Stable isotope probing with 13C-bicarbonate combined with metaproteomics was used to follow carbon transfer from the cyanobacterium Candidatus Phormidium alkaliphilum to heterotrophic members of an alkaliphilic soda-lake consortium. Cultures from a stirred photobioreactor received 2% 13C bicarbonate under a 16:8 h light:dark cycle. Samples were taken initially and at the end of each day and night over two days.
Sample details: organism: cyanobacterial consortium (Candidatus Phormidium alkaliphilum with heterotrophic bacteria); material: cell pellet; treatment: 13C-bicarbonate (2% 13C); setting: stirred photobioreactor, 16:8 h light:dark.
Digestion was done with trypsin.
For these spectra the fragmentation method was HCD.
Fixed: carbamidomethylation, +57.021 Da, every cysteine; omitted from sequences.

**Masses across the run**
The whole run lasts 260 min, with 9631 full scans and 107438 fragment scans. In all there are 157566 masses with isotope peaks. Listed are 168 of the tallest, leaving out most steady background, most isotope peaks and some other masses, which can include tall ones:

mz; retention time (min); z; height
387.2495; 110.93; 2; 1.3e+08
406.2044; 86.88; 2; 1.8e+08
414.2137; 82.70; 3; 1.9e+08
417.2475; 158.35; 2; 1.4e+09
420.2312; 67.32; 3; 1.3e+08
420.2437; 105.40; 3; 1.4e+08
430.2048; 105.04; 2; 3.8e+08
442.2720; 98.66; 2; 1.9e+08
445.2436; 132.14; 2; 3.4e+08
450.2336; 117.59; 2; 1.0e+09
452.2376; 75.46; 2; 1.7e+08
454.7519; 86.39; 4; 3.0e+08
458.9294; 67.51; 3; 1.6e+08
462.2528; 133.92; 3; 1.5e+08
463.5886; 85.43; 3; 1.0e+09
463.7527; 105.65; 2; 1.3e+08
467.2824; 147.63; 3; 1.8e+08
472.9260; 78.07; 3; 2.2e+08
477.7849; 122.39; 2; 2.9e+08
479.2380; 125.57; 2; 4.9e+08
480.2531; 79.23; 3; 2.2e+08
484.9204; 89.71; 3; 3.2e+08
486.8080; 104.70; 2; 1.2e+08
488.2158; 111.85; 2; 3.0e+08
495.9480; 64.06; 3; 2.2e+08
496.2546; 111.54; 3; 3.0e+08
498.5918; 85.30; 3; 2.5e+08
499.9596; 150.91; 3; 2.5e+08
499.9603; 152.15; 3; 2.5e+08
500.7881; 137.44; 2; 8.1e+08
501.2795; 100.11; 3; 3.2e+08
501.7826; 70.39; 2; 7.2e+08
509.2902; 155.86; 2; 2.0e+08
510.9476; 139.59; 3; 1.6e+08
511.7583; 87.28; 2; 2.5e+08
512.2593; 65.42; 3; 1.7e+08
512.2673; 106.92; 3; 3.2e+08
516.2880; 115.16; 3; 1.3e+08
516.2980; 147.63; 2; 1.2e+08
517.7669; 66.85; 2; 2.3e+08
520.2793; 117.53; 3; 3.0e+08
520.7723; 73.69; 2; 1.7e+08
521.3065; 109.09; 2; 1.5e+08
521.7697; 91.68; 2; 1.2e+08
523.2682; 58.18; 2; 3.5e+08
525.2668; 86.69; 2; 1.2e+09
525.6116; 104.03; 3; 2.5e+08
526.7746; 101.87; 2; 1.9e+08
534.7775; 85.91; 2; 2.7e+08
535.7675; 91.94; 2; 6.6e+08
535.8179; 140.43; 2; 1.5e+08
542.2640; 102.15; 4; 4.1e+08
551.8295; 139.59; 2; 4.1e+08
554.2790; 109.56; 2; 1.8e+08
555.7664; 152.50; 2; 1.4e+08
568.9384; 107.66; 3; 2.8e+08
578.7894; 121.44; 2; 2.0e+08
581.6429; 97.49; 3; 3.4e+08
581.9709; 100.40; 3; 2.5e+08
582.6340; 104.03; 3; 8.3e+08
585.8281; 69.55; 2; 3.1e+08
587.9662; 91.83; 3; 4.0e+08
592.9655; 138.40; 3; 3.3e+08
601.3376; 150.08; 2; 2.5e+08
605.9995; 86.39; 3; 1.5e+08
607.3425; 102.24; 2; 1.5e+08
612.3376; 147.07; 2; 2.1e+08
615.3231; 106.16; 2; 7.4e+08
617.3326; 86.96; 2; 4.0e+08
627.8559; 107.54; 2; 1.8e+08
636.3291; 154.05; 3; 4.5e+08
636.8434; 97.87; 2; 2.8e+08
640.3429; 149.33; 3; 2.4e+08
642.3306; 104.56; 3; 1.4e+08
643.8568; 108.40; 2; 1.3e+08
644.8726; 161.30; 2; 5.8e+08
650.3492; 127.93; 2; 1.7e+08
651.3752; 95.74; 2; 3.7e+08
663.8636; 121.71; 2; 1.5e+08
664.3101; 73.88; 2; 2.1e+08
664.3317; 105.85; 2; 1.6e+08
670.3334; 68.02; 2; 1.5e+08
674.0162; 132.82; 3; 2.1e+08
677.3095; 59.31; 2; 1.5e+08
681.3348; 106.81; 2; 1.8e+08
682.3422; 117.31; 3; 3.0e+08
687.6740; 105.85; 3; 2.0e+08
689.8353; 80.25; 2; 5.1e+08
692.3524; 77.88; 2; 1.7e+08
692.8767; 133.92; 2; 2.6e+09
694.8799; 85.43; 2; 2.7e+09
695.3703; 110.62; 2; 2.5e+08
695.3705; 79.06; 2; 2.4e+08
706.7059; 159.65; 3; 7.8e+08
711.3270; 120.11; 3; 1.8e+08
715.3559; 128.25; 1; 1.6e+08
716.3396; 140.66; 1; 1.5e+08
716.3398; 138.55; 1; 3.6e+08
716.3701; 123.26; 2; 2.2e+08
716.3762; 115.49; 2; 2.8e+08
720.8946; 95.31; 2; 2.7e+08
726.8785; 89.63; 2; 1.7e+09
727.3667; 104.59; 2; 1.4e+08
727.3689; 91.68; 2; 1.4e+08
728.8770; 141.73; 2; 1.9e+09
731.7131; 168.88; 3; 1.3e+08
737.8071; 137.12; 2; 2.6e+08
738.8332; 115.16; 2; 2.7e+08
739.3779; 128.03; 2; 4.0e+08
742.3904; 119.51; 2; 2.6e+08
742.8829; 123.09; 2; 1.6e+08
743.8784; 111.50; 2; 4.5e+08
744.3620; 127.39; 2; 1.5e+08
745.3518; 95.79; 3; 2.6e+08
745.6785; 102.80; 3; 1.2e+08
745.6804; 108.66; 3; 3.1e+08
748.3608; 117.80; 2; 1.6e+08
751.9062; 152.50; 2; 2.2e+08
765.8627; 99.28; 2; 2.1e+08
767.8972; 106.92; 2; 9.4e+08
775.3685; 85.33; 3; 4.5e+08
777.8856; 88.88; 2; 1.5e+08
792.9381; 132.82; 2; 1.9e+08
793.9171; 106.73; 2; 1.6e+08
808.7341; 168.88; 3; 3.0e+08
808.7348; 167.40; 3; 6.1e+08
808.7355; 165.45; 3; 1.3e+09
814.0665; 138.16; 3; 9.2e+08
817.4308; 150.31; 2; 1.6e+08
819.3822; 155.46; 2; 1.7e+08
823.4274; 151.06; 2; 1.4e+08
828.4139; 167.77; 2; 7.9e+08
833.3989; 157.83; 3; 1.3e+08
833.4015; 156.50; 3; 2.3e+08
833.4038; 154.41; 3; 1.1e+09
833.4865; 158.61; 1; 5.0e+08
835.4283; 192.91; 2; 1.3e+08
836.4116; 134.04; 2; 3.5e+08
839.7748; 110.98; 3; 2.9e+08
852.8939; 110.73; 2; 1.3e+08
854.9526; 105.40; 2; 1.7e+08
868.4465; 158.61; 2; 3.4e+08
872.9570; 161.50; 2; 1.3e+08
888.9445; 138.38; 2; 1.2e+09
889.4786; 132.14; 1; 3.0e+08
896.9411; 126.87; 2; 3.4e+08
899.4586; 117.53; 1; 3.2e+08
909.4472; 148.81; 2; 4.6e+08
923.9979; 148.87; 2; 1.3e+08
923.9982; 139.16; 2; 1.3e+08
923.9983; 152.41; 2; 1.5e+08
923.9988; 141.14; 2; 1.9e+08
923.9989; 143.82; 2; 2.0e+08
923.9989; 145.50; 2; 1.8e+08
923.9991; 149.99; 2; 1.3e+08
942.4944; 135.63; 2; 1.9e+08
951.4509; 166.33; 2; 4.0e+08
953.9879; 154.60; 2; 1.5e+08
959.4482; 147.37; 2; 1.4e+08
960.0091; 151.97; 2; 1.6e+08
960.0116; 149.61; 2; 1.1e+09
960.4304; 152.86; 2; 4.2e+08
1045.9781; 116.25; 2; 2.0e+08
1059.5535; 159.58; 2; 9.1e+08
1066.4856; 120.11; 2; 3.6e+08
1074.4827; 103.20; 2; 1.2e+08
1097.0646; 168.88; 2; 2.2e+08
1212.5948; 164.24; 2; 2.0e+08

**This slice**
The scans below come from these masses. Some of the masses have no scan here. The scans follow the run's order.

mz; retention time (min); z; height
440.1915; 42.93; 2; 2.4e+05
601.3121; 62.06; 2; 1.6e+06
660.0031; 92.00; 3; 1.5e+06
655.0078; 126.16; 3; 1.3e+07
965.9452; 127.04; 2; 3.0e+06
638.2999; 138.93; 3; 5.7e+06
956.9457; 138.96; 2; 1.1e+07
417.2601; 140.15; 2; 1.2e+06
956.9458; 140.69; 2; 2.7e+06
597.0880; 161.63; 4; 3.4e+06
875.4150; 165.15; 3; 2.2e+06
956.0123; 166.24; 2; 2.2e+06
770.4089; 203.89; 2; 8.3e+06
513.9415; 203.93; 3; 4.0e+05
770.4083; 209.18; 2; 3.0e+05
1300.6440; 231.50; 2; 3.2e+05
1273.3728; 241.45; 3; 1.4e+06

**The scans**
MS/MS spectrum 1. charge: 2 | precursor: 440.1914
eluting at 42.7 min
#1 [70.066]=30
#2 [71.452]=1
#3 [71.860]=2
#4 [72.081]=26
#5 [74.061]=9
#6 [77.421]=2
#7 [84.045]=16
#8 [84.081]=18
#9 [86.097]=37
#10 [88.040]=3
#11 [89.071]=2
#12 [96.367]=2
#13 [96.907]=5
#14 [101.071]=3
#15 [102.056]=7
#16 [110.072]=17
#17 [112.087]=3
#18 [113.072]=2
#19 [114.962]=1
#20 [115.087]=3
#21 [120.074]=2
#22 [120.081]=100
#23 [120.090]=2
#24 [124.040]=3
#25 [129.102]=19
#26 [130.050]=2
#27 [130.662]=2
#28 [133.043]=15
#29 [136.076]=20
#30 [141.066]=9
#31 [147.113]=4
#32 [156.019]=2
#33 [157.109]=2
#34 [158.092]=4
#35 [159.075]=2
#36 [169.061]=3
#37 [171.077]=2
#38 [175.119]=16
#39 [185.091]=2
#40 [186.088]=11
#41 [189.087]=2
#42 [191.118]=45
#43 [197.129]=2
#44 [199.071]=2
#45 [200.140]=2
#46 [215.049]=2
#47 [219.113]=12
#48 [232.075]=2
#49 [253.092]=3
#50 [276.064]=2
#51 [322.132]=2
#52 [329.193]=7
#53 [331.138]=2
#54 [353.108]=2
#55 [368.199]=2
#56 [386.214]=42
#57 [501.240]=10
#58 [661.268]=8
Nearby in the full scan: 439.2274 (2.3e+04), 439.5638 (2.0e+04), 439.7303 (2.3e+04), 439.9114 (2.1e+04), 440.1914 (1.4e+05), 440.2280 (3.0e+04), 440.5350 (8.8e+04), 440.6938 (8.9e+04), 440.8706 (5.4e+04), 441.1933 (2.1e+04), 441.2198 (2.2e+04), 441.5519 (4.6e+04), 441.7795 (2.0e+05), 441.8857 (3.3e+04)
Best candidate: FACDGPGR [0.99]
Fragment annotation:
#1 [70.066]=30 imm(P)
#2 [71.452]=1 ?
#3 [71.860]=2 ?
#4 [72.081]=26 ?
#5 [74.061]=9 ?
#6 [77.421]=2 ?
#7 [84.045]=16 ?
#8 [84.081]=18 ?
#9 [86.097]=37 ?
#10 [88.040]=3 imm(D)
#11 [89.071]=2 ?
#12 [96.367]=2 ?
#13 [96.907]=5 ?
#14 [101.071]=3 ?
#15 [102.056]=7 ?
#16 [110.072]=17 ?
#17 [112.087]=3 imm(R-NH3)
#18 [113.072]=2 ?
#19 [114.962]=1 ?
#20 [115.087]=3 ?
#21 [120.074]=2 ?
#22 [120.081]=100 imm(F)
#23 [120.090]=2 ?
#24 [124.040]=3 ?
#25 [129.102]=19 ?
#26 [130.050]=2 ?
#27 [130.662]=2 ?
#28 [133.043]=15 imm(C(cam))
#29 [136.076]=20 ?
#30 [141.066]=9 ?
#31 [147.113]=4 ?
#32 [156.019]=2 ?
#33 [157.109]=2 y1-H2O
#34 [158.092]=4 y1-NH3
#35 [159.075]=2 ?
#36 [169.061]=3 ?
#37 [171.077]=2 ?
#38 [175.119]=16 y1
#39 [185.091]=2 ?
#40 [186.088]=11 ?
#41 [189.087]=2 ?
#42 [191.118]=45 a2
#43 [197.129]=2 ?
#44 [199.071]=2 ?
#45 [200.140]=2 ?
#46 [215.049]=2 ?
#47 [219.113]=12 b2
#48 [232.075]=2 int AC
#49 [253.092]=3 ?
#50 [276.064]=2 int CD
#51 [322.132]=2 y6-H2O 2+
#52 [329.193]=7 y3
#53 [331.138]=2 y6 2+
#54 [353.108]=2 ?
#55 [368.199]=2 ?
#56 [386.214]=42 y4
#57 [501.240]=10 y5
#58 [661.268]=8 y6

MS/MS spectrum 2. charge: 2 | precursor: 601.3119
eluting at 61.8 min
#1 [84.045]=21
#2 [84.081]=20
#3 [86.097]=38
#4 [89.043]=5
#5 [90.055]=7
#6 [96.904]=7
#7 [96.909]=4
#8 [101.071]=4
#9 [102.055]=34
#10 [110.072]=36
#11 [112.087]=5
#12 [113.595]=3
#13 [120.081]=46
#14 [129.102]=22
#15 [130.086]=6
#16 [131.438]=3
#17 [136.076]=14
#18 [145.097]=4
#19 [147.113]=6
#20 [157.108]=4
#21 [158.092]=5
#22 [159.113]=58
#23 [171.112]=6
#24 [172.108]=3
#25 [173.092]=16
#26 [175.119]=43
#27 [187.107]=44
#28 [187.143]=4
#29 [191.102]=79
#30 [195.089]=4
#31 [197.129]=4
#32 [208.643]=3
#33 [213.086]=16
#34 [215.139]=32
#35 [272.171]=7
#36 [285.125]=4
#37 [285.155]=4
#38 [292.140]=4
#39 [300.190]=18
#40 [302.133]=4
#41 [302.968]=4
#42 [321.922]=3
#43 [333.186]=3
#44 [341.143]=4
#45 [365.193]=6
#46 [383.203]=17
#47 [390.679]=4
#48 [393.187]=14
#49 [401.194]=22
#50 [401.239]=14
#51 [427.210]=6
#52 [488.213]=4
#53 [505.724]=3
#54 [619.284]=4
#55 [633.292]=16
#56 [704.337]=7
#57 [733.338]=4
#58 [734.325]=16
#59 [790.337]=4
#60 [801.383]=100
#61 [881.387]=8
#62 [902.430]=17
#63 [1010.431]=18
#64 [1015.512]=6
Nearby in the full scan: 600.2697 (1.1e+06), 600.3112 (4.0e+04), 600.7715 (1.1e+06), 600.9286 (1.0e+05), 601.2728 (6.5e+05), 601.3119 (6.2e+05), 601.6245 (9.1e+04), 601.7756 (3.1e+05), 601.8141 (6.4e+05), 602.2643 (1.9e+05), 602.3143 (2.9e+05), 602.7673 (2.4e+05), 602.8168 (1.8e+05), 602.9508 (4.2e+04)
Best candidate: SVLTPAGQDSAR [0.99]
Fragment annotation:
#1 [84.045]=21 imm(Q-NH3)
#2 [84.081]=20 ?
#3 [86.097]=38 imm(L/I)
#4 [89.043]=5 ?
#5 [90.055]=7 ?
#6 [96.904]=7 ?
#7 [96.909]=4 ?
#8 [101.071]=4 imm(Q)
#9 [102.055]=34 ?
#10 [110.072]=36 ?
#11 [112.087]=5 imm(R-NH3)
#12 [113.595]=3 ?
#13 [120.081]=46 ?
#14 [129.102]=22 ?
#15 [130.086]=6 ?
#16 [131.438]=3 ?
#17 [136.076]=14 ?
#18 [145.097]=4 ?
#19 [147.113]=6 ?
#20 [157.108]=4 y1-H2O
#21 [158.092]=5 y1-NH3
#22 [159.113]=58 a2
#23 [171.112]=6 ?
#24 [172.108]=3 ?
#25 [173.092]=16 ?
#26 [175.119]=43 y1
#27 [187.107]=44 b2
#28 [187.143]=4 int LT-CO
#29 [191.102]=79 ?
#30 [195.089]=4 ?
#31 [197.129]=4 int LT-H2O
#32 [208.643]=3 ?
#33 [213.086]=16 ?
#34 [215.139]=32 int LT
#35 [272.171]=7 ?
#36 [285.125]=4 ?
#37 [285.155]=4 ?
#38 [292.140]=4 ?
#39 [300.190]=18 b3
#40 [302.133]=4 ?
#41 [302.968]=4 ?
#42 [321.922]=3 ?
#43 [333.186]=3 y3
#44 [341.143]=4 ?
#45 [365.193]=6 ?
#46 [383.203]=17 ?
#47 [390.679]=4 ?
#48 [393.187]=14 ?
#49 [401.194]=22 y8 2+
#50 [401.239]=14 b4
#51 [427.210]=6 ?
#52 [488.213]=4 ?
#53 [505.724]=3 ?
#54 [619.284]=4 ?
#55 [633.292]=16 y6
#56 [704.337]=7 y7
#57 [733.338]=4 ?
#58 [734.325]=16 ?
#59 [790.337]=4 ?
#60 [801.383]=100 y8
#61 [881.387]=8 ?
#62 [902.430]=17 y9
#63 [1010.431]=18 ?
#64 [1015.512]=6 y10

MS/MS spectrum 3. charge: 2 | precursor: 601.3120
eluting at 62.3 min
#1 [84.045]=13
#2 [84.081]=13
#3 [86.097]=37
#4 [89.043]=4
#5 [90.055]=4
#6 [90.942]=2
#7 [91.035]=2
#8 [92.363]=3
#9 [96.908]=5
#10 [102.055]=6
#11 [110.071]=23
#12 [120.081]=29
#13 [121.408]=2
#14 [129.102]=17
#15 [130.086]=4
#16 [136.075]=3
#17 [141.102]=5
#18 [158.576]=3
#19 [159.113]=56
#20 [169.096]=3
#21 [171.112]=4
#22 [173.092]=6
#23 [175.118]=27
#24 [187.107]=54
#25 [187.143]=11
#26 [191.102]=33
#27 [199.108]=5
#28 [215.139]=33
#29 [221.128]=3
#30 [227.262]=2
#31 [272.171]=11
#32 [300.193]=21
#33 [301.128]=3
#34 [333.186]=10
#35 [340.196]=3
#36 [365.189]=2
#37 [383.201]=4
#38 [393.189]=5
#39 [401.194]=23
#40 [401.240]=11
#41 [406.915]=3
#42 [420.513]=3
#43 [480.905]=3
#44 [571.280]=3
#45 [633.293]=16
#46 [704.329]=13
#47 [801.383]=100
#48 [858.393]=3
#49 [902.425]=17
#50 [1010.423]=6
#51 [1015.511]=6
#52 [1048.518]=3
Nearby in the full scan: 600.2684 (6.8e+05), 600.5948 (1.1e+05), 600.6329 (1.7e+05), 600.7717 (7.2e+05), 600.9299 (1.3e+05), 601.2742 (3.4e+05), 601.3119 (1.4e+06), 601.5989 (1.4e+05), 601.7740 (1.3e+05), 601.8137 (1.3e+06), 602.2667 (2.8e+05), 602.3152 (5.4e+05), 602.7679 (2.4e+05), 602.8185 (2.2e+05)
Same precursor as scan 2. The peaks in common include that scan's y1, y3, y6, y7, y8, y8 2+, y9 and y10.
Best candidate: SVLTPAGQDSAR [0.99]
Fragment annotation:
#1 [84.045]=13 imm(Q-NH3)
#2 [84.081]=13 ?
#3 [86.097]=37 imm(L/I)
#4 [89.043]=4 ?
#5 [90.055]=4 ?
#6 [90.942]=2 ?
#7 [91.035]=2 ?
#8 [92.363]=3 ?
#9 [96.908]=5 ?
#10 [102.055]=6 ?
#11 [110.071]=23 ?
#12 [120.081]=29 ?
#13 [121.408]=2 ?
#14 [129.102]=17 ?
#15 [130.086]=4 ?
#16 [136.075]=3 ?
#17 [141.102]=5 ?
#18 [158.576]=3 ?
#19 [159.113]=56 a2
#20 [169.096]=3 b2-H2O
#21 [171.112]=4 int TP-CO
#22 [173.092]=6 ?
#23 [175.118]=27 y1
#24 [187.107]=54 b2
#25 [187.143]=11 int LT-CO
#26 [191.102]=33 ?
#27 [199.108]=5 int TP
#28 [215.139]=33 int LT
#29 [221.128]=3 ?
#30 [227.262]=2 ?
#31 [272.171]=11 ?
#32 [300.193]=21 b3
#33 [301.128]=3 ?
#34 [333.186]=10 y3
#35 [340.196]=3 ?
#36 [365.189]=2 ?
#37 [383.201]=4 ?
#38 [393.189]=5 ?
#39 [401.194]=23 y8 2+
#40 [401.240]=11 b4
#41 [406.915]=3 ?
#42 [420.513]=3 ?
#43 [480.905]=3 ?
#44 [571.280]=3 ?
#45 [633.293]=16 y6
#46 [704.329]=13 y7
#47 [801.383]=100 y8
#48 [858.393]=3 ?
#49 [902.425]=17 y9
#50 [1010.423]=6 ?
#51 [1015.511]=6 y10
#52 [1048.518]=3 ?

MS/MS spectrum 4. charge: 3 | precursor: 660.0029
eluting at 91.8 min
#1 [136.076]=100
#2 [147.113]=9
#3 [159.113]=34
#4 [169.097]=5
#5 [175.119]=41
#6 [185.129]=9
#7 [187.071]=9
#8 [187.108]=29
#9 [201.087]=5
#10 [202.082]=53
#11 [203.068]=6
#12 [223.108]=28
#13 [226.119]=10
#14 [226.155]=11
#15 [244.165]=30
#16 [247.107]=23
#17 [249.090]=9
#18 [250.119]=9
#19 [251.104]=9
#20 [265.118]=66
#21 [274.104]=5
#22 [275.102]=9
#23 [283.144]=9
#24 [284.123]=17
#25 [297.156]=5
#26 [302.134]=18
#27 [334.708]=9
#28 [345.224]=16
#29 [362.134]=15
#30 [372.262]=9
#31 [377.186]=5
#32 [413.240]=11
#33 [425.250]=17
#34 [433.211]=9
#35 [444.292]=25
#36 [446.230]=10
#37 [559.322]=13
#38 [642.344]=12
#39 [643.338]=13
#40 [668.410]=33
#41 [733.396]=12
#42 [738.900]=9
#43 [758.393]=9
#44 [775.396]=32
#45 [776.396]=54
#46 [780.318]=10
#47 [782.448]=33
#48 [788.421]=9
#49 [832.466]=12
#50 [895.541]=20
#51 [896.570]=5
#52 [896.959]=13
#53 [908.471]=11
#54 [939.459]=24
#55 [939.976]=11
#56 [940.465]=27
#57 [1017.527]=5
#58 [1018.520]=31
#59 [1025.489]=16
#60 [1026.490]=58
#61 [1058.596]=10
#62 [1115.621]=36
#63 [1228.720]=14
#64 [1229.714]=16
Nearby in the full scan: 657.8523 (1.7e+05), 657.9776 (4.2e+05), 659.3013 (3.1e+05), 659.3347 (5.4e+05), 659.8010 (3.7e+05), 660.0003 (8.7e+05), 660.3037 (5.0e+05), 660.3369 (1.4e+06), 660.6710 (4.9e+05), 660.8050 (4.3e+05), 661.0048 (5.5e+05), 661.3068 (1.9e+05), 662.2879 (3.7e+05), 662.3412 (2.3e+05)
Best candidate: VSDAETM(+15.99)LGYINPQAKPK [0.99]
Fragment annotation:
#1 [136.076]=100 imm(Y)
#2 [147.113]=9 y1
#3 [159.113]=34 a2
#4 [169.097]=5 b2-H2O
#5 [175.119]=41 ?
#6 [185.129]=9 ?
#7 [187.071]=9 ?
#8 [187.108]=29 b2
#9 [201.087]=5 ?
#10 [202.082]=53 ?
#11 [203.068]=6 ?
#12 [223.108]=28 ?
#13 [226.119]=10 ?
#14 [226.155]=11 y2-H2O
#15 [244.165]=30 y2
#16 [247.107]=23 ?
#17 [249.090]=9 ?
#18 [250.119]=9 ?
#19 [251.104]=9 ?
#20 [265.118]=66 ?
#21 [274.104]=5 int SDA
#22 [275.102]=9 ?
#23 [283.144]=9 ?
#24 [284.123]=17 b3-H2O
#25 [297.156]=5 int PQA
#26 [302.134]=18 b3
#27 [334.708]=9 y6 2+
#28 [345.224]=16 ?
#29 [362.134]=15 ?
#30 [372.262]=9 y3
#31 [377.186]=5 ?
#32 [413.240]=11 ?
#33 [425.250]=17 int PQAK
#34 [433.211]=9 ?
#35 [444.292]=25 ?
#36 [446.230]=10 ?
#37 [559.322]=13 ?
#38 [642.344]=12 ?
#39 [643.338]=13 ?
#40 [668.410]=33 y6
#41 [733.396]=12 ?
#42 [738.900]=9 y13 2+
#43 [758.393]=9 ?
#44 [775.396]=32 ?
#45 [776.396]=54 ?
#46 [780.318]=10 ?
#47 [782.448]=33 y7
#48 [788.421]=9 ?
#49 [832.466]=12 ?
#50 [895.541]=20 y8
#51 [896.570]=5 ?
#52 [896.959]=13 ?
#53 [908.471]=11 ?
#54 [939.459]=24 ?
#55 [939.976]=11 y17 2+
#56 [940.465]=27 ?
#57 [1017.527]=5 ?
#58 [1018.520]=31 ?
#59 [1025.489]=16 ?
#60 [1026.490]=58 ?
#61 [1058.596]=10 y9
#62 [1115.621]=36 y10
#63 [1228.720]=14 y11
#64 [1229.714]=16 y11 13C

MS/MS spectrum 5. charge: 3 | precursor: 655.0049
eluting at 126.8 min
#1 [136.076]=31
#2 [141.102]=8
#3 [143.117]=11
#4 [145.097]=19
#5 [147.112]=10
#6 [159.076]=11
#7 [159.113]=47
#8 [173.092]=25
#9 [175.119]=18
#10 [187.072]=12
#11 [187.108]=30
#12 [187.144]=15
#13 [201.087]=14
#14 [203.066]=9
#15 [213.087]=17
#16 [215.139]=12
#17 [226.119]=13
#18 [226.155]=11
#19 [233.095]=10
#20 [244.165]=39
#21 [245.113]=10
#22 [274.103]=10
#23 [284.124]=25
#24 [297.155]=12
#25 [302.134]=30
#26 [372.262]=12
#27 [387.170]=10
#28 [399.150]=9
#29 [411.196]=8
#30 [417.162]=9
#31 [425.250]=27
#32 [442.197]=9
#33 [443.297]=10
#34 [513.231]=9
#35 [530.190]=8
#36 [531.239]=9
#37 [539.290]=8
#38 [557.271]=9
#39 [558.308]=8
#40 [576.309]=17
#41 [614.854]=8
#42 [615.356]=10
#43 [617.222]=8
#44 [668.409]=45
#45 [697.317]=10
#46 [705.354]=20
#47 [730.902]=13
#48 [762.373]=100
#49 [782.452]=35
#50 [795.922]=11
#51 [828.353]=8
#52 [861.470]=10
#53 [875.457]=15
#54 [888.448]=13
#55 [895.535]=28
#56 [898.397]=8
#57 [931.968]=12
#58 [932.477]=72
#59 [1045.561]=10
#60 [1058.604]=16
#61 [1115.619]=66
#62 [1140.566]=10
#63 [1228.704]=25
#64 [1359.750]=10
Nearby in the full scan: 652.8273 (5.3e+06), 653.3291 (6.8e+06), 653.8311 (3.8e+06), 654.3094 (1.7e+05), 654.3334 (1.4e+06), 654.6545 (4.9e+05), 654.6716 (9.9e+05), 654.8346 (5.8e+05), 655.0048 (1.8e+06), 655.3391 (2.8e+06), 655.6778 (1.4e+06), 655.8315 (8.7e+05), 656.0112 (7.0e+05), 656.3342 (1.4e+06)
Best candidate: VSDAETMLGYINPQAKPK as its M+1 isotope [0.99]
Fragment annotation:
#1 [136.076]=31 imm(Y)
#2 [141.102]=8 ?
#3 [143.117]=11 ?
#4 [145.097]=19 ?
#5 [147.112]=10 y1
#6 [159.076]=11 int DA-CO
#7 [159.113]=47 a2
#8 [173.092]=25 int AE-CO
#9 [175.119]=18 ?
#10 [187.072]=12 int DA
#11 [187.108]=30 b2
#12 [187.144]=15 ?
#13 [201.087]=14 int AE
#14 [203.066]=9 int SD
#15 [213.087]=17 ?
#16 [215.139]=12 ?
#17 [226.119]=13 int PQ
#18 [226.155]=11 y2-H2O
#19 [233.095]=10 int TM
#20 [244.165]=39 y2
#21 [245.113]=10 ?
#22 [274.103]=10 int SDA
#23 [284.124]=25 b3-H2O
#24 [297.155]=12 int PQA
#25 [302.134]=30 b3
#26 [372.262]=12 y3
#27 [387.170]=10 ?
#28 [399.150]=9 ?
#29 [411.196]=8 int NPQA
#30 [417.162]=9 int DAET
#31 [425.250]=27 int PQAK
#32 [442.197]=9 ?
#33 [443.297]=10 y4
#34 [513.231]=9 ?
#35 [530.190]=8 ?
#36 [531.239]=9 ?
#37 [539.290]=8 ?
#38 [557.271]=9 ?
#39 [558.308]=8 y10 2+
#40 [576.309]=17 ?
#41 [614.854]=8 y11 2+
#42 [615.356]=10 y11 2+ 13C
#43 [617.222]=8 ?
#44 [668.409]=45 y6
#45 [697.317]=10 ?
#46 [705.354]=20 ?
#47 [730.902]=13 y13 2+
#48 [762.373]=100 ?
#49 [782.452]=35 y7
#50 [795.922]=11 ?
#51 [828.353]=8 ?
#52 [861.470]=10 ?
#53 [875.457]=15 ?
#54 [888.448]=13 y16 2+
#55 [895.535]=28 y8
#56 [898.397]=8 ?
#57 [931.968]=12 y17 2+
#58 [932.477]=72 y17 2+ 13C
#59 [1045.561]=10 ?
#60 [1058.604]=16 y9
#61 [1115.619]=66 y10
#62 [1140.566]=10 ?
#63 [1228.704]=25 y11
#64 [1359.750]=10 y12

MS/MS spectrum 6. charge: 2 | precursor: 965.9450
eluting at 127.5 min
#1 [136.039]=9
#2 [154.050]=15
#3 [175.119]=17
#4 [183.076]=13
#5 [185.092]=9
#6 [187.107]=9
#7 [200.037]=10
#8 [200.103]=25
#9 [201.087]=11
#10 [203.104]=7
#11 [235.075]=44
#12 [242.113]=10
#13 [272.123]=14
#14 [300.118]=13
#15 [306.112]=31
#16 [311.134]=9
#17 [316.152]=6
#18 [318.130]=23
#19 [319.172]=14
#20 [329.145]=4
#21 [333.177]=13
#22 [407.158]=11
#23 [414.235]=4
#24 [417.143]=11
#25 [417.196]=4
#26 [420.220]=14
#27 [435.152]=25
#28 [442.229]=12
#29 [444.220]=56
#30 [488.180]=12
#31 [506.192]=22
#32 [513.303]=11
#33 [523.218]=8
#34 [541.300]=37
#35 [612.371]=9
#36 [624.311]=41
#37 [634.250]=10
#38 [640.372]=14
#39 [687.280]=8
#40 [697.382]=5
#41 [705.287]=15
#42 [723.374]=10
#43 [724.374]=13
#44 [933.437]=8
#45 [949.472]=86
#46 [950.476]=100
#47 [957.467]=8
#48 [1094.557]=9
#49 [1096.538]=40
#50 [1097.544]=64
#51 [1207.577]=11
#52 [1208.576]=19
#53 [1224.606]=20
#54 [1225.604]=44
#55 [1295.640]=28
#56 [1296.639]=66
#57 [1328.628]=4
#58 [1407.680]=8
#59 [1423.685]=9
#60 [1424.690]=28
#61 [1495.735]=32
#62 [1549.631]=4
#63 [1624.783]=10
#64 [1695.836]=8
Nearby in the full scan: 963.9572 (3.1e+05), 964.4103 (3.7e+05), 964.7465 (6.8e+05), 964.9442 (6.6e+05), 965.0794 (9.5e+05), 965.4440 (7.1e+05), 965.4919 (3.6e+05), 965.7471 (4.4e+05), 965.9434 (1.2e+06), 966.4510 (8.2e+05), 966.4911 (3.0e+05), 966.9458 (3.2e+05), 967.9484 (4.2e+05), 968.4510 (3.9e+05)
Best candidate: SM(+15.99)AEAQAQFPEVGFTGSR as its M+2 isotope [0.70]; SM(+15.99)AEAQAQ(+0.98)FPEVGFTGSR as its M+1 isotope [0.30]
Fragment annotation for the leading candidate:
#1 [136.039]=9 ?
#2 [154.050]=15 ?
#3 [175.119]=17 y1
#4 [183.076]=13 ?
#5 [185.092]=9 ?
#6 [187.107]=9 ?
#7 [200.037]=10 ?
#8 [200.103]=25 ?
#9 [201.087]=11 ?
#10 [203.104]=7 ?
#11 [235.075]=44 b2
#12 [242.113]=10 b3-CH4SO
#13 [272.123]=14 int AEA
#14 [300.118]=13 ?
#15 [306.112]=31 b3
#16 [311.134]=9 int EAQ-H2O
#17 [316.152]=6 ?
#18 [318.130]=23 ?
#19 [319.172]=14 y3
#20 [329.145]=4 int EAQ
#21 [333.177]=13 ?
#22 [407.158]=11 a4
#23 [414.235]=4 ?
#24 [417.143]=11 b4-H2O
#25 [417.196]=4 ?
#26 [420.220]=14 y4
#27 [435.152]=25 b4
#28 [442.229]=12 ?
#29 [444.220]=56 ?
#30 [488.180]=12 b5-H2O
#31 [506.192]=22 b5
#32 [513.303]=11 ?
#33 [523.218]=8 ?
#34 [541.300]=37 ?
#35 [612.371]=9 ?
#36 [624.311]=41 y6
#37 [634.250]=10 b6
#38 [640.372]=14 ?
#39 [687.280]=8 b7-H2O
#40 [697.382]=5 ?
#41 [705.287]=15 b7
#42 [723.374]=10 y7
#43 [724.374]=13 y7 13C
#44 [933.437]=8 ?
#45 [949.472]=86 y9
#46 [950.476]=100 y9 13C
#47 [957.467]=8 ?
#48 [1094.557]=9 ?
#49 [1096.538]=40 y10
#50 [1097.544]=64 y10 13C
#51 [1207.577]=11 y11-NH3
#52 [1208.576]=19 y11-NH3 13C
#53 [1224.606]=20 y11
#54 [1225.604]=44 y11 13C
#55 [1295.640]=28 y12
#56 [1296.639]=66 y12 13C
#57 [1328.628]=4 ?
#58 [1407.680]=8 ?
#59 [1423.685]=9 y13
#60 [1424.690]=28 y13 13C
#61 [1495.735]=32 ?
#62 [1549.631]=4 ?
#63 [1624.783]=10 ?
#64 [1695.836]=8 ?

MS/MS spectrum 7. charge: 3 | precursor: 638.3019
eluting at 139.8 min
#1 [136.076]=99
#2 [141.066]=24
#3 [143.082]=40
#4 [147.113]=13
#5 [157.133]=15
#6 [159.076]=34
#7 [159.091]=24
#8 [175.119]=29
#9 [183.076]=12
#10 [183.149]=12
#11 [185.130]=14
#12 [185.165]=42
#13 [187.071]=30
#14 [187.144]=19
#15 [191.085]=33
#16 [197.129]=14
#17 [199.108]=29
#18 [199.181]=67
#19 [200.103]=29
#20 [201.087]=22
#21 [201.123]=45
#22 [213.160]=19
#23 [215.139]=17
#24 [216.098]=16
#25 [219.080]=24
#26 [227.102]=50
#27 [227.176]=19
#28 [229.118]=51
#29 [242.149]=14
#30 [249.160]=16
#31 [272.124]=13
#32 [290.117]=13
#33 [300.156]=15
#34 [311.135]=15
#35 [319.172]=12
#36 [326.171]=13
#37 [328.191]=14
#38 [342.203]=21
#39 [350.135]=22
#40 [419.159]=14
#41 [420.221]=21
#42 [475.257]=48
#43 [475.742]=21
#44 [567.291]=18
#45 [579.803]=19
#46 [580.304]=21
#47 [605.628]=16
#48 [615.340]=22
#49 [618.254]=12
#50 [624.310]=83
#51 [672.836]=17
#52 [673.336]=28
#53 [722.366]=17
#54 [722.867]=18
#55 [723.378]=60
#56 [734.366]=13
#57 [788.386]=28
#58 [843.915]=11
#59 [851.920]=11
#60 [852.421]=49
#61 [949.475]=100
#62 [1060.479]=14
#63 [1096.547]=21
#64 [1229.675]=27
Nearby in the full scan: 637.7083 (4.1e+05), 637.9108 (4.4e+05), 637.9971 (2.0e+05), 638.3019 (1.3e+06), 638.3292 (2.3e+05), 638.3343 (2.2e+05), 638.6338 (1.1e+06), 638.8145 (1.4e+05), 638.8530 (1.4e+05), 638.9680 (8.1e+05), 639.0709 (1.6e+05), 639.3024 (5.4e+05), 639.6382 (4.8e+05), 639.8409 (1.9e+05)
Best candidate: SMAEAQAQFPEVGFTGSR [0.99]
Fragment annotation:
#1 [136.076]=99 ?
#2 [141.066]=24 ?
#3 [143.082]=40 ?
#4 [147.113]=13 ?
#5 [157.133]=15 ?
#6 [159.076]=34 ?
#7 [159.091]=24 ?
#8 [175.119]=29 y1
#9 [183.076]=12 ?
#10 [183.149]=12 ?
#11 [185.130]=14 ?
#12 [185.165]=42 ?
#13 [187.071]=30 ?
#14 [187.144]=19 ?
#15 [191.085]=33 a2
#16 [197.129]=14 ?
#17 [199.108]=29 ?
#18 [199.181]=67 ?
#19 [200.103]=29 ?
#20 [201.087]=22 ?
#21 [201.123]=45 ?
#22 [213.160]=19 ?
#23 [215.139]=17 ?
#24 [216.098]=16 ?
#25 [219.080]=24 b2
#26 [227.102]=50 ?
#27 [227.176]=19 ?
#28 [229.118]=51 ?
#29 [242.149]=14 ?
#30 [249.160]=16 ?
#31 [272.124]=13 int AEA
#32 [290.117]=13 b3
#33 [300.156]=15 ?
#34 [311.135]=15 ?
#35 [319.172]=12 y3
#36 [326.171]=13 int PEV
#37 [328.191]=14 ?
#38 [342.203]=21 ?
#39 [350.135]=22 ?
#40 [419.159]=14 b4
#41 [420.221]=21 y4
#42 [475.257]=48 ?
#43 [475.742]=21 ?
#44 [567.291]=18 y5
#45 [579.803]=19 ?
#46 [580.304]=21 ?
#47 [605.628]=16 ?
#48 [615.340]=22 ?
#49 [618.254]=12 b6
#50 [624.310]=83 y6
#51 [672.836]=17 ?
#52 [673.336]=28 ?
#53 [722.366]=17 ?
#54 [722.867]=18 ?
#55 [723.378]=60 y7
#56 [734.366]=13 ?
#57 [788.386]=28 ?
#58 [843.915]=11 ?
#59 [851.920]=11 ?
#60 [852.421]=49 y8
#61 [949.475]=100 y9
#62 [1060.479]=14 ?
#63 [1096.547]=21 y10
#64 [1229.675]=27 ?

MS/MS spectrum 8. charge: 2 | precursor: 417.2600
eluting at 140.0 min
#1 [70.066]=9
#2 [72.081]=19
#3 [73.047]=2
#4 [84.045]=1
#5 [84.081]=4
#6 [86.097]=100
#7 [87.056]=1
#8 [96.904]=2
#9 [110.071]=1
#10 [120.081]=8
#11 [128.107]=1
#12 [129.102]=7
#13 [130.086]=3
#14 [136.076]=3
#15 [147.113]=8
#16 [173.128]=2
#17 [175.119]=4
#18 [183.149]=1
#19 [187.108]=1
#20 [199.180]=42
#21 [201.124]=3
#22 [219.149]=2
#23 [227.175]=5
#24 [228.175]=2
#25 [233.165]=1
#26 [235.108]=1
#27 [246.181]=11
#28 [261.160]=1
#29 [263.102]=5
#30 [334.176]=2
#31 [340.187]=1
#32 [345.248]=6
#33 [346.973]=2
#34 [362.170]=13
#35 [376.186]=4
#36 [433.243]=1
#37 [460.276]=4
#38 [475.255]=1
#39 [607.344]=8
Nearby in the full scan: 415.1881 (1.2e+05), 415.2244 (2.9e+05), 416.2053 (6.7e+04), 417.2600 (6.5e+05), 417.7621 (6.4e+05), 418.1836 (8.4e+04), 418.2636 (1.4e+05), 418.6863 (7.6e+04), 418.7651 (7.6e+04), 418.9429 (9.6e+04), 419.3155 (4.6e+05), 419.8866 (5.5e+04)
Best candidate: LLFDVVK [0.99]
Fragment annotation:
#1 [70.066]=9 ?
#2 [72.081]=19 imm(V)
#3 [73.047]=2 ?
#4 [84.045]=1 ?
#5 [84.081]=4 imm(K-NH3)
#6 [86.097]=100 imm(L/I)
#7 [87.056]=1 ?
#8 [96.904]=2 ?
#9 [110.071]=1 ?
#10 [120.081]=8 imm(F)
#11 [128.107]=1 ?
#12 [129.102]=7 y1-H2O
#13 [130.086]=3 y1-NH3
#14 [136.076]=3 ?
#15 [147.113]=8 y1
#16 [173.128]=2 ?
#17 [175.119]=4 ?
#18 [183.149]=1 ?
#19 [187.108]=1 ?
#20 [199.180]=42 a2
#21 [201.124]=3 ?
#22 [219.149]=2 ?
#23 [227.175]=5 b2
#24 [228.175]=2 ?
#25 [233.165]=1 int LF-CO
#26 [235.108]=1 int FD-CO
#27 [246.181]=11 y2
#28 [261.160]=1 int LF
#29 [263.102]=5 int FD
#30 [334.176]=2 ?
#31 [340.187]=1 ?
#32 [345.248]=6 y3
#33 [346.973]=2 ?
#34 [362.170]=13 int FDV
#35 [376.186]=4 int LFD
#36 [433.243]=1 ?
#37 [460.276]=4 y4
#38 [475.255]=1 int LFDV
#39 [607.344]=8 y5

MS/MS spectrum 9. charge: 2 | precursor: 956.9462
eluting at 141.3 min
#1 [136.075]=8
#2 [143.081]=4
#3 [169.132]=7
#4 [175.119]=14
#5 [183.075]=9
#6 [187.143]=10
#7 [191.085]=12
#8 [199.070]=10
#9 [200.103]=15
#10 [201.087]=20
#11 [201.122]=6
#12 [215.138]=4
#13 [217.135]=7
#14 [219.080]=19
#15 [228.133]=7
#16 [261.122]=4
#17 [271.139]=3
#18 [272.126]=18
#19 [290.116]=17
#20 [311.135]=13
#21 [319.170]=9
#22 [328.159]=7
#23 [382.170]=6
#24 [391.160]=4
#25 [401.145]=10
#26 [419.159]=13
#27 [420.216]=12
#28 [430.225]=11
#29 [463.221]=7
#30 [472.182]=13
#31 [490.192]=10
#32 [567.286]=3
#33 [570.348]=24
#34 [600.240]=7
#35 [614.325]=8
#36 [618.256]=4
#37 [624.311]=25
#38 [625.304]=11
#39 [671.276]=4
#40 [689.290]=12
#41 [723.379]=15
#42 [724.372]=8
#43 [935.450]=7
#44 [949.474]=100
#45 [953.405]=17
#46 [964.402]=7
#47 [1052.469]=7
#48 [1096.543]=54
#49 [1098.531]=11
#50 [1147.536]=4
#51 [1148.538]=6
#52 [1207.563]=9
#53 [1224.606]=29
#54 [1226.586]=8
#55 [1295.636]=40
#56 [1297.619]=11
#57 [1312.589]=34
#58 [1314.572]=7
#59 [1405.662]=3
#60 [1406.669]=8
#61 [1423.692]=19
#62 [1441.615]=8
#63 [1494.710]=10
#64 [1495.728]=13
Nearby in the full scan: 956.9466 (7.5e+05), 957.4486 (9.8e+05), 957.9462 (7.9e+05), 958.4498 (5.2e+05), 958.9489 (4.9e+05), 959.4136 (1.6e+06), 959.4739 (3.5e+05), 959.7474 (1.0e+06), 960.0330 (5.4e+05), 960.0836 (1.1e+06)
Same neutral mass as scan 7, in a different charge state. The peaks in common include scan 7's y1, y3, y4, y5, y6, y7, y9 and y10.
Best candidate: SMAEAQAQFPEVGFTGSR [0.99]
Fragment annotation:
#1 [136.075]=8 ?
#2 [143.081]=4 ?
#3 [169.132]=7 ?
#4 [175.119]=14 y1
#5 [183.075]=9 int AE-H2O
#6 [187.143]=10 ?
#7 [191.085]=12 a2
#8 [199.070]=10 ?
#9 [200.103]=15 int AQ
#10 [201.087]=20 int AE
#11 [201.122]=6 ?
#12 [215.138]=4 ?
#13 [217.135]=7 ?
#14 [219.080]=19 b2
#15 [228.133]=7 ?
#16 [261.122]=4 ?
#17 [271.139]=3 int AQA
#18 [272.126]=18 int AEA
#19 [290.116]=17 b3
#20 [311.135]=13 ?
#21 [319.170]=9 y3
#22 [328.159]=7 int QAQ
#23 [382.170]=6 ?
#24 [391.160]=4 ?
#25 [401.145]=10 b4-H2O
#26 [419.159]=13 b4
#27 [420.216]=12 y4
#28 [430.225]=11 ?
#29 [463.221]=7 ?
#30 [472.182]=13 b5-H2O
#31 [490.192]=10 b5
#32 [567.286]=3 y5
#33 [570.348]=24 ?
#34 [600.240]=7 b6-H2O
#35 [614.325]=8 ?
#36 [618.256]=4 b6
#37 [624.311]=25 y6
#38 [625.304]=11 ?
#39 [671.276]=4 b7-H2O
#40 [689.290]=12 b7
#41 [723.379]=15 y7
#42 [724.372]=8 ?
#43 [935.450]=7 ?
#44 [949.474]=100 y9
#45 [953.405]=17 ?
#46 [964.402]=7 b9
#47 [1052.469]=7 ?
#48 [1096.543]=54 y10
#49 [1098.531]=11 ?
#50 [1147.536]=4 ?
#51 [1148.538]=6 ?
#52 [1207.563]=9 y11-NH3
#53 [1224.606]=29 y11
#54 [1226.586]=8 ?
#55 [1295.636]=40 y12
#56 [1297.619]=11 ?
#57 [1312.589]=34 ?
#58 [1314.572]=7 ?
#59 [1405.662]=3 y13-H2O
#60 [1406.669]=8 y13-NH3
#61 [1423.692]=19 y13
#62 [1441.615]=8 ?
#63 [1494.710]=10 y14
#64 [1495.728]=13 ?

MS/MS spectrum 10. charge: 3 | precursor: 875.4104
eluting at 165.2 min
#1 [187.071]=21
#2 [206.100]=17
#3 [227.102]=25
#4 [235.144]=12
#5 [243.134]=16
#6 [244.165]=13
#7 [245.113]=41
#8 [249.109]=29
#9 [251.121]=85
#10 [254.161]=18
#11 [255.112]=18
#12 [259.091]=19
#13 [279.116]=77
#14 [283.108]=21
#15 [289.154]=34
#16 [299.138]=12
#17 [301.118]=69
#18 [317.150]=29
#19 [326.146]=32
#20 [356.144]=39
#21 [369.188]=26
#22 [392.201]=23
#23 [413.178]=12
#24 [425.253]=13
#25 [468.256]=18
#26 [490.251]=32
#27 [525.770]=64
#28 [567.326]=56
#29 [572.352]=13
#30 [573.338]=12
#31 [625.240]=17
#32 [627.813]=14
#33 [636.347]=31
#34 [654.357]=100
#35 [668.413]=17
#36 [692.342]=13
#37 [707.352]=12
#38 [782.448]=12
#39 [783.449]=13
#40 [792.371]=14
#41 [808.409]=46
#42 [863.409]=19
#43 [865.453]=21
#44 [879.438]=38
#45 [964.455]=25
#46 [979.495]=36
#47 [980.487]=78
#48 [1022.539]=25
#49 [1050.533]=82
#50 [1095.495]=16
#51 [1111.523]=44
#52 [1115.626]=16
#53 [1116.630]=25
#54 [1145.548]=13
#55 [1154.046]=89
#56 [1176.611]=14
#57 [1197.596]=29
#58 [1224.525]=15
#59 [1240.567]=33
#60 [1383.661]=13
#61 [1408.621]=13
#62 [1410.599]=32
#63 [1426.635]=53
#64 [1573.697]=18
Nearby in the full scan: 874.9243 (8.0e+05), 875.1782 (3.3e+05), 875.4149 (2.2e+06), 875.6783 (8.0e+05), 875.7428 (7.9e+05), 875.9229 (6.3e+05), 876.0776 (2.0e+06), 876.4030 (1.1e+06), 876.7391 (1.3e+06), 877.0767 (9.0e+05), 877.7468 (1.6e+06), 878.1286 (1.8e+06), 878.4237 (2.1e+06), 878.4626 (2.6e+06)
Best candidate: RPDVVSPGGNAYGEEM(+15.99)TATCLRDL [0.90]
Fragment annotation:
#1 [187.071]=21 ?
#2 [206.100]=17 ?
#3 [227.102]=25 ?
#4 [235.144]=12 ?
#5 [243.134]=16 ?
#6 [244.165]=13 ?
#7 [245.113]=41 ?
#8 [249.109]=29 ?
#9 [251.121]=85 ?
#10 [254.161]=18 b2
#11 [255.112]=18 ?
#12 [259.091]=19 ?
#13 [279.116]=77 ?
#14 [283.108]=21 ?
#15 [289.154]=34 ?
#16 [299.138]=12 ?
#17 [301.118]=69 ?
#18 [317.150]=29 ?
#19 [326.146]=32 int PGGN
#20 [356.144]=39 ?
#21 [369.188]=26 b3
#22 [392.201]=23 ?
#23 [413.178]=12 ?
#24 [425.253]=13 ?
#25 [468.256]=18 b4
#26 [490.251]=32 b10 2+
#27 [525.770]=64 b11 2+
#28 [567.326]=56 b5
#29 [572.352]=13 ?
#30 [573.338]=12 ?
#31 [625.240]=17 ?
#32 [627.813]=14 ?
#33 [636.347]=31 b6-H2O
#34 [654.357]=100 b6
#35 [668.413]=17 ?
#36 [692.342]=13 ?
#37 [707.352]=12 ?
#38 [782.448]=12 ?
#39 [783.449]=13 ?
#40 [792.371]=14 ?
#41 [808.409]=46 ?
#42 [863.409]=19 ?
#43 [865.453]=21 b9
#44 [879.438]=38 ?
#45 [964.455]=25 ?
#46 [979.495]=36 b10
#47 [980.487]=78 ?
#48 [1022.539]=25 a11
#49 [1050.533]=82 b11
#50 [1095.495]=16 ?
#51 [1111.523]=44 ?
#52 [1115.626]=16 ?
#53 [1116.630]=25 ?
#54 [1145.548]=13 ?
#55 [1154.046]=89 ?
#56 [1176.611]=14 ?
#57 [1197.596]=29 ?
#58 [1224.525]=15 ?
#59 [1240.567]=33 ?
#60 [1383.661]=13 ?
#61 [1408.621]=13 ?
#62 [1410.599]=32 ?
#63 [1426.635]=53 ?
#64 [1573.697]=18 ?

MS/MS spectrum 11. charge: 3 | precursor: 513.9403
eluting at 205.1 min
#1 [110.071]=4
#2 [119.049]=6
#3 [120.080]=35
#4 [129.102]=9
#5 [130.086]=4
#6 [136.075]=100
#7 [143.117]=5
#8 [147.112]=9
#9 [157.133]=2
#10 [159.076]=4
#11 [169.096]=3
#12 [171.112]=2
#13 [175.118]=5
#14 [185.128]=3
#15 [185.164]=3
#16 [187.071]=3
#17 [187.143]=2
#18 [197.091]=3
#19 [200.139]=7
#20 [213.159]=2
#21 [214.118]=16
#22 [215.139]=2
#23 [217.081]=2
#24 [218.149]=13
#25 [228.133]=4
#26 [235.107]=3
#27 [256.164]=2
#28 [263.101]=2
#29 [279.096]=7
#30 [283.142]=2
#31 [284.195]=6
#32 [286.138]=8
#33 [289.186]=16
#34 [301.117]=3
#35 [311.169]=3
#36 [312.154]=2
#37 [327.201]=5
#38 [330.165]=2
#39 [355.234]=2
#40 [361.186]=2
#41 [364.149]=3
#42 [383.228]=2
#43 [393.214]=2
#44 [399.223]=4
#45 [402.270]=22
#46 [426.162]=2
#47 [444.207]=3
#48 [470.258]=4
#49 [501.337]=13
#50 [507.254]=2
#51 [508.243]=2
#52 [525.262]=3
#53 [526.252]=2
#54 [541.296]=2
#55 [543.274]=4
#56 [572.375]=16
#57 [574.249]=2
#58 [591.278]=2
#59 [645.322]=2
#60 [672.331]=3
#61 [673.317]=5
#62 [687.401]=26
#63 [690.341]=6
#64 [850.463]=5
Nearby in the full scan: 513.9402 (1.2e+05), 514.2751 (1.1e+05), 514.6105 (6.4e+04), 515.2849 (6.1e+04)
Best candidate: VNLTDFYDAVLAAK [0.99]
Fragment annotation:
#1 [110.071]=4 ?
#2 [119.049]=6 ?
#3 [120.080]=35 imm(F)
#4 [129.102]=9 y1-H2O
#5 [130.086]=4 y1-NH3
#6 [136.075]=100 imm(Y)
#7 [143.117]=5 int AV-CO
#8 [147.112]=9 y1
#9 [157.133]=2 int LA-CO
#10 [159.076]=4 int DA-CO
#11 [169.096]=3 ?
#12 [171.112]=2 int AV
#13 [175.118]=5 ?
#14 [185.128]=3 int LA
#15 [185.164]=3 int VL-CO
#16 [187.071]=3 int DA
#17 [187.143]=2 int LT-CO
#18 [197.091]=3 b2-NH3
#19 [200.139]=7 y2-H2O
#20 [213.159]=2 int VL
#21 [214.118]=16 b2
#22 [215.139]=2 int LT
#23 [217.081]=2 int TD
#24 [218.149]=13 y2
#25 [228.133]=4 int NL
#26 [235.107]=3 int DF-CO
#27 [256.164]=2 int LAA
#28 [263.101]=2 int DF
#29 [279.096]=7 int YD
#30 [283.142]=2 ?
#31 [284.195]=6 int AVL
#32 [286.138]=8 int DAV
#33 [289.186]=16 y3
#34 [301.117]=3 ?
#35 [311.169]=3 ?
#36 [312.154]=2 int LTD-H2O
#37 [327.201]=5 b3
#38 [330.165]=2 int LTD
#39 [355.234]=2 int AVLA
#40 [361.186]=2 ?
#41 [364.149]=3 int TDF
#42 [383.228]=2 ?
#43 [393.214]=2 ?
#44 [399.223]=4 int DAVL
#45 [402.270]=22 y4
#46 [426.162]=2 int DFY
#47 [444.207]=3 int NLTD
#48 [470.258]=4 ?
#49 [501.337]=13 y5
#50 [507.254]=2 ?
#51 [508.243]=2 ?
#52 [525.262]=3 b5-H2O
#53 [526.252]=2 b5-NH3
#54 [541.296]=2 ?
#55 [543.274]=4 b5
#56 [572.375]=16 y6
#57 [574.249]=2 ?
#58 [591.278]=2 ?
#59 [645.322]=2 ?
#60 [672.331]=3 b6-H2O
#61 [673.317]=5 b6-NH3
#62 [687.401]=26 y7
#63 [690.341]=6 b6
#64 [850.463]=5 y8

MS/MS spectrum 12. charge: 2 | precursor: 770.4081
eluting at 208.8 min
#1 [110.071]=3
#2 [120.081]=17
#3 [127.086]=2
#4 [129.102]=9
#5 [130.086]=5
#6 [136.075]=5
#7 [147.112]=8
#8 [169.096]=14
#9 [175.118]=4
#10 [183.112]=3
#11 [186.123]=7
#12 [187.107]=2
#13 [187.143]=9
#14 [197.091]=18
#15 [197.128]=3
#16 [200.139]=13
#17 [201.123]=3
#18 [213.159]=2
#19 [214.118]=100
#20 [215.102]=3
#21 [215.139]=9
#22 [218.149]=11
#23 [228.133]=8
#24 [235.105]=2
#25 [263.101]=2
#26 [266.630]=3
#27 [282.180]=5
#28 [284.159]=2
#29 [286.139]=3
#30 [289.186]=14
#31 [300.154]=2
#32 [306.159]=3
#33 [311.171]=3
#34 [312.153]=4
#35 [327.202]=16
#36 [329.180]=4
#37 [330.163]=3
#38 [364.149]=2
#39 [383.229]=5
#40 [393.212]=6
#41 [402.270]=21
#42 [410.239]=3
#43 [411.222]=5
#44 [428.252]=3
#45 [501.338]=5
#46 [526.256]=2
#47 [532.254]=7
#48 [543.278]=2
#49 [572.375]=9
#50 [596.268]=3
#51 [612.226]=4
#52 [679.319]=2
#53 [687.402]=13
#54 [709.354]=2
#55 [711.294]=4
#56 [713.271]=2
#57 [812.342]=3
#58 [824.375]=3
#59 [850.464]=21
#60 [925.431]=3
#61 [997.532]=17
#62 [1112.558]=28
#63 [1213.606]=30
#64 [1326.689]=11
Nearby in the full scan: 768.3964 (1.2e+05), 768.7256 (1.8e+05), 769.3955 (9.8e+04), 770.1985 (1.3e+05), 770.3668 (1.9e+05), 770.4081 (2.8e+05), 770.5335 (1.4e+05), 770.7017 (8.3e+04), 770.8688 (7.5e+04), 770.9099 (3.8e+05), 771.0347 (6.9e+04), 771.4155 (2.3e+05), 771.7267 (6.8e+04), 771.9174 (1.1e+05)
Same neutral mass as scan 11, in a different charge state, but 4 min later. Recurring here: scan 11's y1, y2, y3, y4, y5, y6, y7 and y8.
Best candidate: VNLTDFYDAVLAAK [0.99]
Fragment annotation:
#1 [110.071]=3 ?
#2 [120.081]=17 imm(F)
#3 [127.086]=2 ?
#4 [129.102]=9 y1-H2O
#5 [130.086]=5 y1-NH3
#6 [136.075]=5 imm(Y)
#7 [147.112]=8 y1
#8 [169.096]=14 ?
#9 [175.118]=4 ?
#10 [183.112]=3 ?
#11 [186.123]=7 a2
#12 [187.107]=2 ?
#13 [187.143]=9 int LT-CO
#14 [197.091]=18 b2-NH3
#15 [197.128]=3 int LT-H2O
#16 [200.139]=13 y2-H2O
#17 [201.123]=3 y2-NH3
#18 [213.159]=2 int VL
#19 [214.118]=100 b2
#20 [215.102]=3 ?
#21 [215.139]=9 int LT
#22 [218.149]=11 y2
#23 [228.133]=8 int NL
#24 [235.105]=2 int DF-CO
#25 [263.101]=2 int DF
#26 [266.630]=3 ?
#27 [282.180]=5 ?
#28 [284.159]=2 ?
#29 [286.139]=3 int DAV
#30 [289.186]=14 y3
#31 [300.154]=2 ?
#32 [306.159]=3 ?
#33 [311.171]=3 int NLT-H2O
#34 [312.153]=4 int LTD-H2O
#35 [327.202]=16 b3
#36 [329.180]=4 int NLT
#37 [330.163]=3 int LTD
#38 [364.149]=2 int TDF
#39 [383.229]=5 ?
#40 [393.212]=6 ?
#41 [402.270]=21 y4
#42 [410.239]=3 b4-H2O
#43 [411.222]=5 b4-NH3
#44 [428.252]=3 b4
#45 [501.338]=5 y5
#46 [526.256]=2 ?
#47 [532.254]=7 ?
#48 [543.278]=2 b5
#49 [572.375]=9 y6
#50 [596.268]=3 ?
#51 [612.226]=4 ?
#52 [679.319]=2 ?
#53 [687.402]=13 y7
#54 [709.354]=2 ?
#55 [711.294]=4 ?
#56 [713.271]=2 ?
#57 [812.342]=3 ?
#58 [824.375]=3 ?
#59 [850.464]=21 y8
#60 [925.431]=3 ?
#61 [997.532]=17 y9
#62 [1112.558]=28 y10
#63 [1213.606]=30 y11
#64 [1326.689]=11 y12

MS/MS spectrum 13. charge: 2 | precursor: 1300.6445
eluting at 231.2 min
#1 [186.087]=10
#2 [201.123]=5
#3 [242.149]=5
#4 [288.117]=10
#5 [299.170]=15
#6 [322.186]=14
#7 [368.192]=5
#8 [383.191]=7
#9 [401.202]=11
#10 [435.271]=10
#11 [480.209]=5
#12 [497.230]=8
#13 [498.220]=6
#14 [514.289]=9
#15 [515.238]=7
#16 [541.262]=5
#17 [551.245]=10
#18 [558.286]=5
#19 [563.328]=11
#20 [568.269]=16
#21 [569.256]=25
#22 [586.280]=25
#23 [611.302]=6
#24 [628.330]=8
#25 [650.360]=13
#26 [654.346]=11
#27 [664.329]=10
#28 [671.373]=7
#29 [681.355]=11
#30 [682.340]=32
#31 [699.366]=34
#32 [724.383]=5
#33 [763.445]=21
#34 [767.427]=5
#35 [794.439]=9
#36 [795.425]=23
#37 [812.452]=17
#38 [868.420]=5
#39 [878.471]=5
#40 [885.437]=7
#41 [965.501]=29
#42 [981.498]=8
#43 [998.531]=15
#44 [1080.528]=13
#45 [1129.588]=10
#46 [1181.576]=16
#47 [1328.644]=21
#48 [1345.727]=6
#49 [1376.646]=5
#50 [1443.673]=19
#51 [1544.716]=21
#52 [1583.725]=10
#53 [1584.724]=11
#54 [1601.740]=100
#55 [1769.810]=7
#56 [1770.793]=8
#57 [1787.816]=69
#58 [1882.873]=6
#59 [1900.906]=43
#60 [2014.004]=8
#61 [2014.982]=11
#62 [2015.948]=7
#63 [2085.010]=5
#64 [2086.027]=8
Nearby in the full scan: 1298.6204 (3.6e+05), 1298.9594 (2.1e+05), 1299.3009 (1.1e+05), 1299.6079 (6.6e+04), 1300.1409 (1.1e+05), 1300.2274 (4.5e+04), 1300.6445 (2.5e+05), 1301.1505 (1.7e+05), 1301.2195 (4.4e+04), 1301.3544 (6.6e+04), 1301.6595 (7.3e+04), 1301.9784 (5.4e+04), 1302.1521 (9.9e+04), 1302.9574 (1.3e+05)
Best candidate: ANLSEAILWGTDFTDSDLSGALFR as its M+1 isotope [0.98]
Fragment annotation:
#1 [186.087]=10 b2
#2 [201.123]=5 int LS
#3 [242.149]=5 int GAL
#4 [288.117]=10 int SEA
#5 [299.170]=15 b3
#6 [322.186]=14 y2
#7 [368.192]=5 b4-H2O
#8 [383.191]=7 ?
#9 [401.202]=11 int LSEA
#10 [435.271]=10 y3
#11 [480.209]=5 ?
#12 [497.230]=8 b5-H2O
#13 [498.220]=6 b5-NH3
#14 [514.289]=9 ?
#15 [515.238]=7 ?
#16 [541.262]=5 ?
#17 [551.245]=10 ?
#18 [558.286]=5 a6
#19 [563.328]=11 y5
#20 [568.269]=16 b6-H2O
#21 [569.256]=25 b6-NH3
#22 [586.280]=25 b6
#23 [611.302]=6 ?
#24 [628.330]=8 ?
#25 [650.360]=13 y6
#26 [654.346]=11 ?
#27 [664.329]=10 ?
#28 [671.373]=7 a7
#29 [681.355]=11 b7-H2O
#30 [682.340]=32 b7-NH3
#31 [699.366]=34 b7
#32 [724.383]=5 ?
#33 [763.445]=21 y7
#34 [767.427]=5 ?
#35 [794.439]=9 b8-H2O
#36 [795.425]=23 b8-NH3
#37 [812.452]=17 b8
#38 [868.420]=5 ?
#39 [878.471]=5 y8
#40 [885.437]=7 ?
#41 [965.501]=29 y9
#42 [981.498]=8 b9-NH3
#43 [998.531]=15 b9
#44 [1080.528]=13 y10
#45 [1129.588]=10 ?
#46 [1181.576]=16 y11
#47 [1328.644]=21 y12
#48 [1345.727]=6 ?
#49 [1376.646]=5 ?
#50 [1443.673]=19 y13
#51 [1544.716]=21 y14
#52 [1583.725]=10 y15-H2O
#53 [1584.724]=11 y15-NH3
#54 [1601.740]=100 y15
#55 [1769.810]=7 y16-H2O
#56 [1770.793]=8 y16-NH3
#57 [1787.816]=69 y16
#58 [1882.873]=6 ?
#59 [1900.906]=43 y17
#60 [2014.004]=8 ?
#61 [2014.982]=11 ?
#62 [2015.948]=7 ?
#63 [2085.010]=5 y19
#64 [2086.027]=8 y19 13C

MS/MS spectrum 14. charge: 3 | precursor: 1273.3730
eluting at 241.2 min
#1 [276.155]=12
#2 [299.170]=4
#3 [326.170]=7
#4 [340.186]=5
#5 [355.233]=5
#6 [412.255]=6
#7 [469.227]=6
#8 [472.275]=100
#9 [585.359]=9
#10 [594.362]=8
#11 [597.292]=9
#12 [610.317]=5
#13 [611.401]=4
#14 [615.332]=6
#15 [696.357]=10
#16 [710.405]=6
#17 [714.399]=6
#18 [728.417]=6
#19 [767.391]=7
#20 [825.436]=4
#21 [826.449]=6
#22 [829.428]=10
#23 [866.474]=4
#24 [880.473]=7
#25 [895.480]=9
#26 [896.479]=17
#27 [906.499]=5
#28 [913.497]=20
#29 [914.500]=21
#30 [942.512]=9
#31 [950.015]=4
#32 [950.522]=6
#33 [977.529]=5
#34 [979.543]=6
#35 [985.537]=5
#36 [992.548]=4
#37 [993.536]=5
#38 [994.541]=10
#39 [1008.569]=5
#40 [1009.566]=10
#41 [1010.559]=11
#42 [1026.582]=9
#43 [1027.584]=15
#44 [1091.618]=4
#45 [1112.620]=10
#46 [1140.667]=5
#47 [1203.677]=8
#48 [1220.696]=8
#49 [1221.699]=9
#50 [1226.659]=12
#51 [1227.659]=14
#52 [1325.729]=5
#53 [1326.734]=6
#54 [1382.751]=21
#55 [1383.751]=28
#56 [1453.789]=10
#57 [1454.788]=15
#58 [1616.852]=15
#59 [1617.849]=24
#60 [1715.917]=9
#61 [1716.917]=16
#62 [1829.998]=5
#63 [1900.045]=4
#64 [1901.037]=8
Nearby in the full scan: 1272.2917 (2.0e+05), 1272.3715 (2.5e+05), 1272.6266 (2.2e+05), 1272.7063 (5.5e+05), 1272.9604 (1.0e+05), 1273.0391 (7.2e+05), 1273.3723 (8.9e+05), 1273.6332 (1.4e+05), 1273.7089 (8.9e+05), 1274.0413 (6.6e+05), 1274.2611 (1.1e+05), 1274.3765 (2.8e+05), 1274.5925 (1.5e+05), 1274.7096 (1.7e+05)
Best candidate: none found

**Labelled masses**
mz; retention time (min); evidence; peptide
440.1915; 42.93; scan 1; FACDGPGR
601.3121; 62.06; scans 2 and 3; SVLTPAGQDSAR
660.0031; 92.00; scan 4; VSDAETM(+15.99)LGYINPQAKPK
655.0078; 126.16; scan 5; VSDAETMLGYINPQAKPK as its M+1 isotope
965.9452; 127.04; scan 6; SM(+15.99)AEAQAQFPEVGFTGSR as its M+2 isotope (uncertain)
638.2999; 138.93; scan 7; SMAEAQAQFPEVGFTGSR
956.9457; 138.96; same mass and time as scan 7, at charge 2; SMAEAQAQFPEVGFTGSR
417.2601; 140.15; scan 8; LLFDVVK
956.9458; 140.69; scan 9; SMAEAQAQFPEVGFTGSR
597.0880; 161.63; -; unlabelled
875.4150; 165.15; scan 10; RPDVVSPGGNAYGEEM(+15.99)TATCLRDL
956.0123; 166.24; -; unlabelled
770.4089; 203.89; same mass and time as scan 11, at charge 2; VNLTDFYDAVLAAK
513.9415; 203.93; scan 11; VNLTDFYDAVLAAK
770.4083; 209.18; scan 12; VNLTDFYDAVLAAK
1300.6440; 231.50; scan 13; ANLSEAILWGTDFTDSDLSGALFR as its M+1 isotope
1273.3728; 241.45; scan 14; unlabelled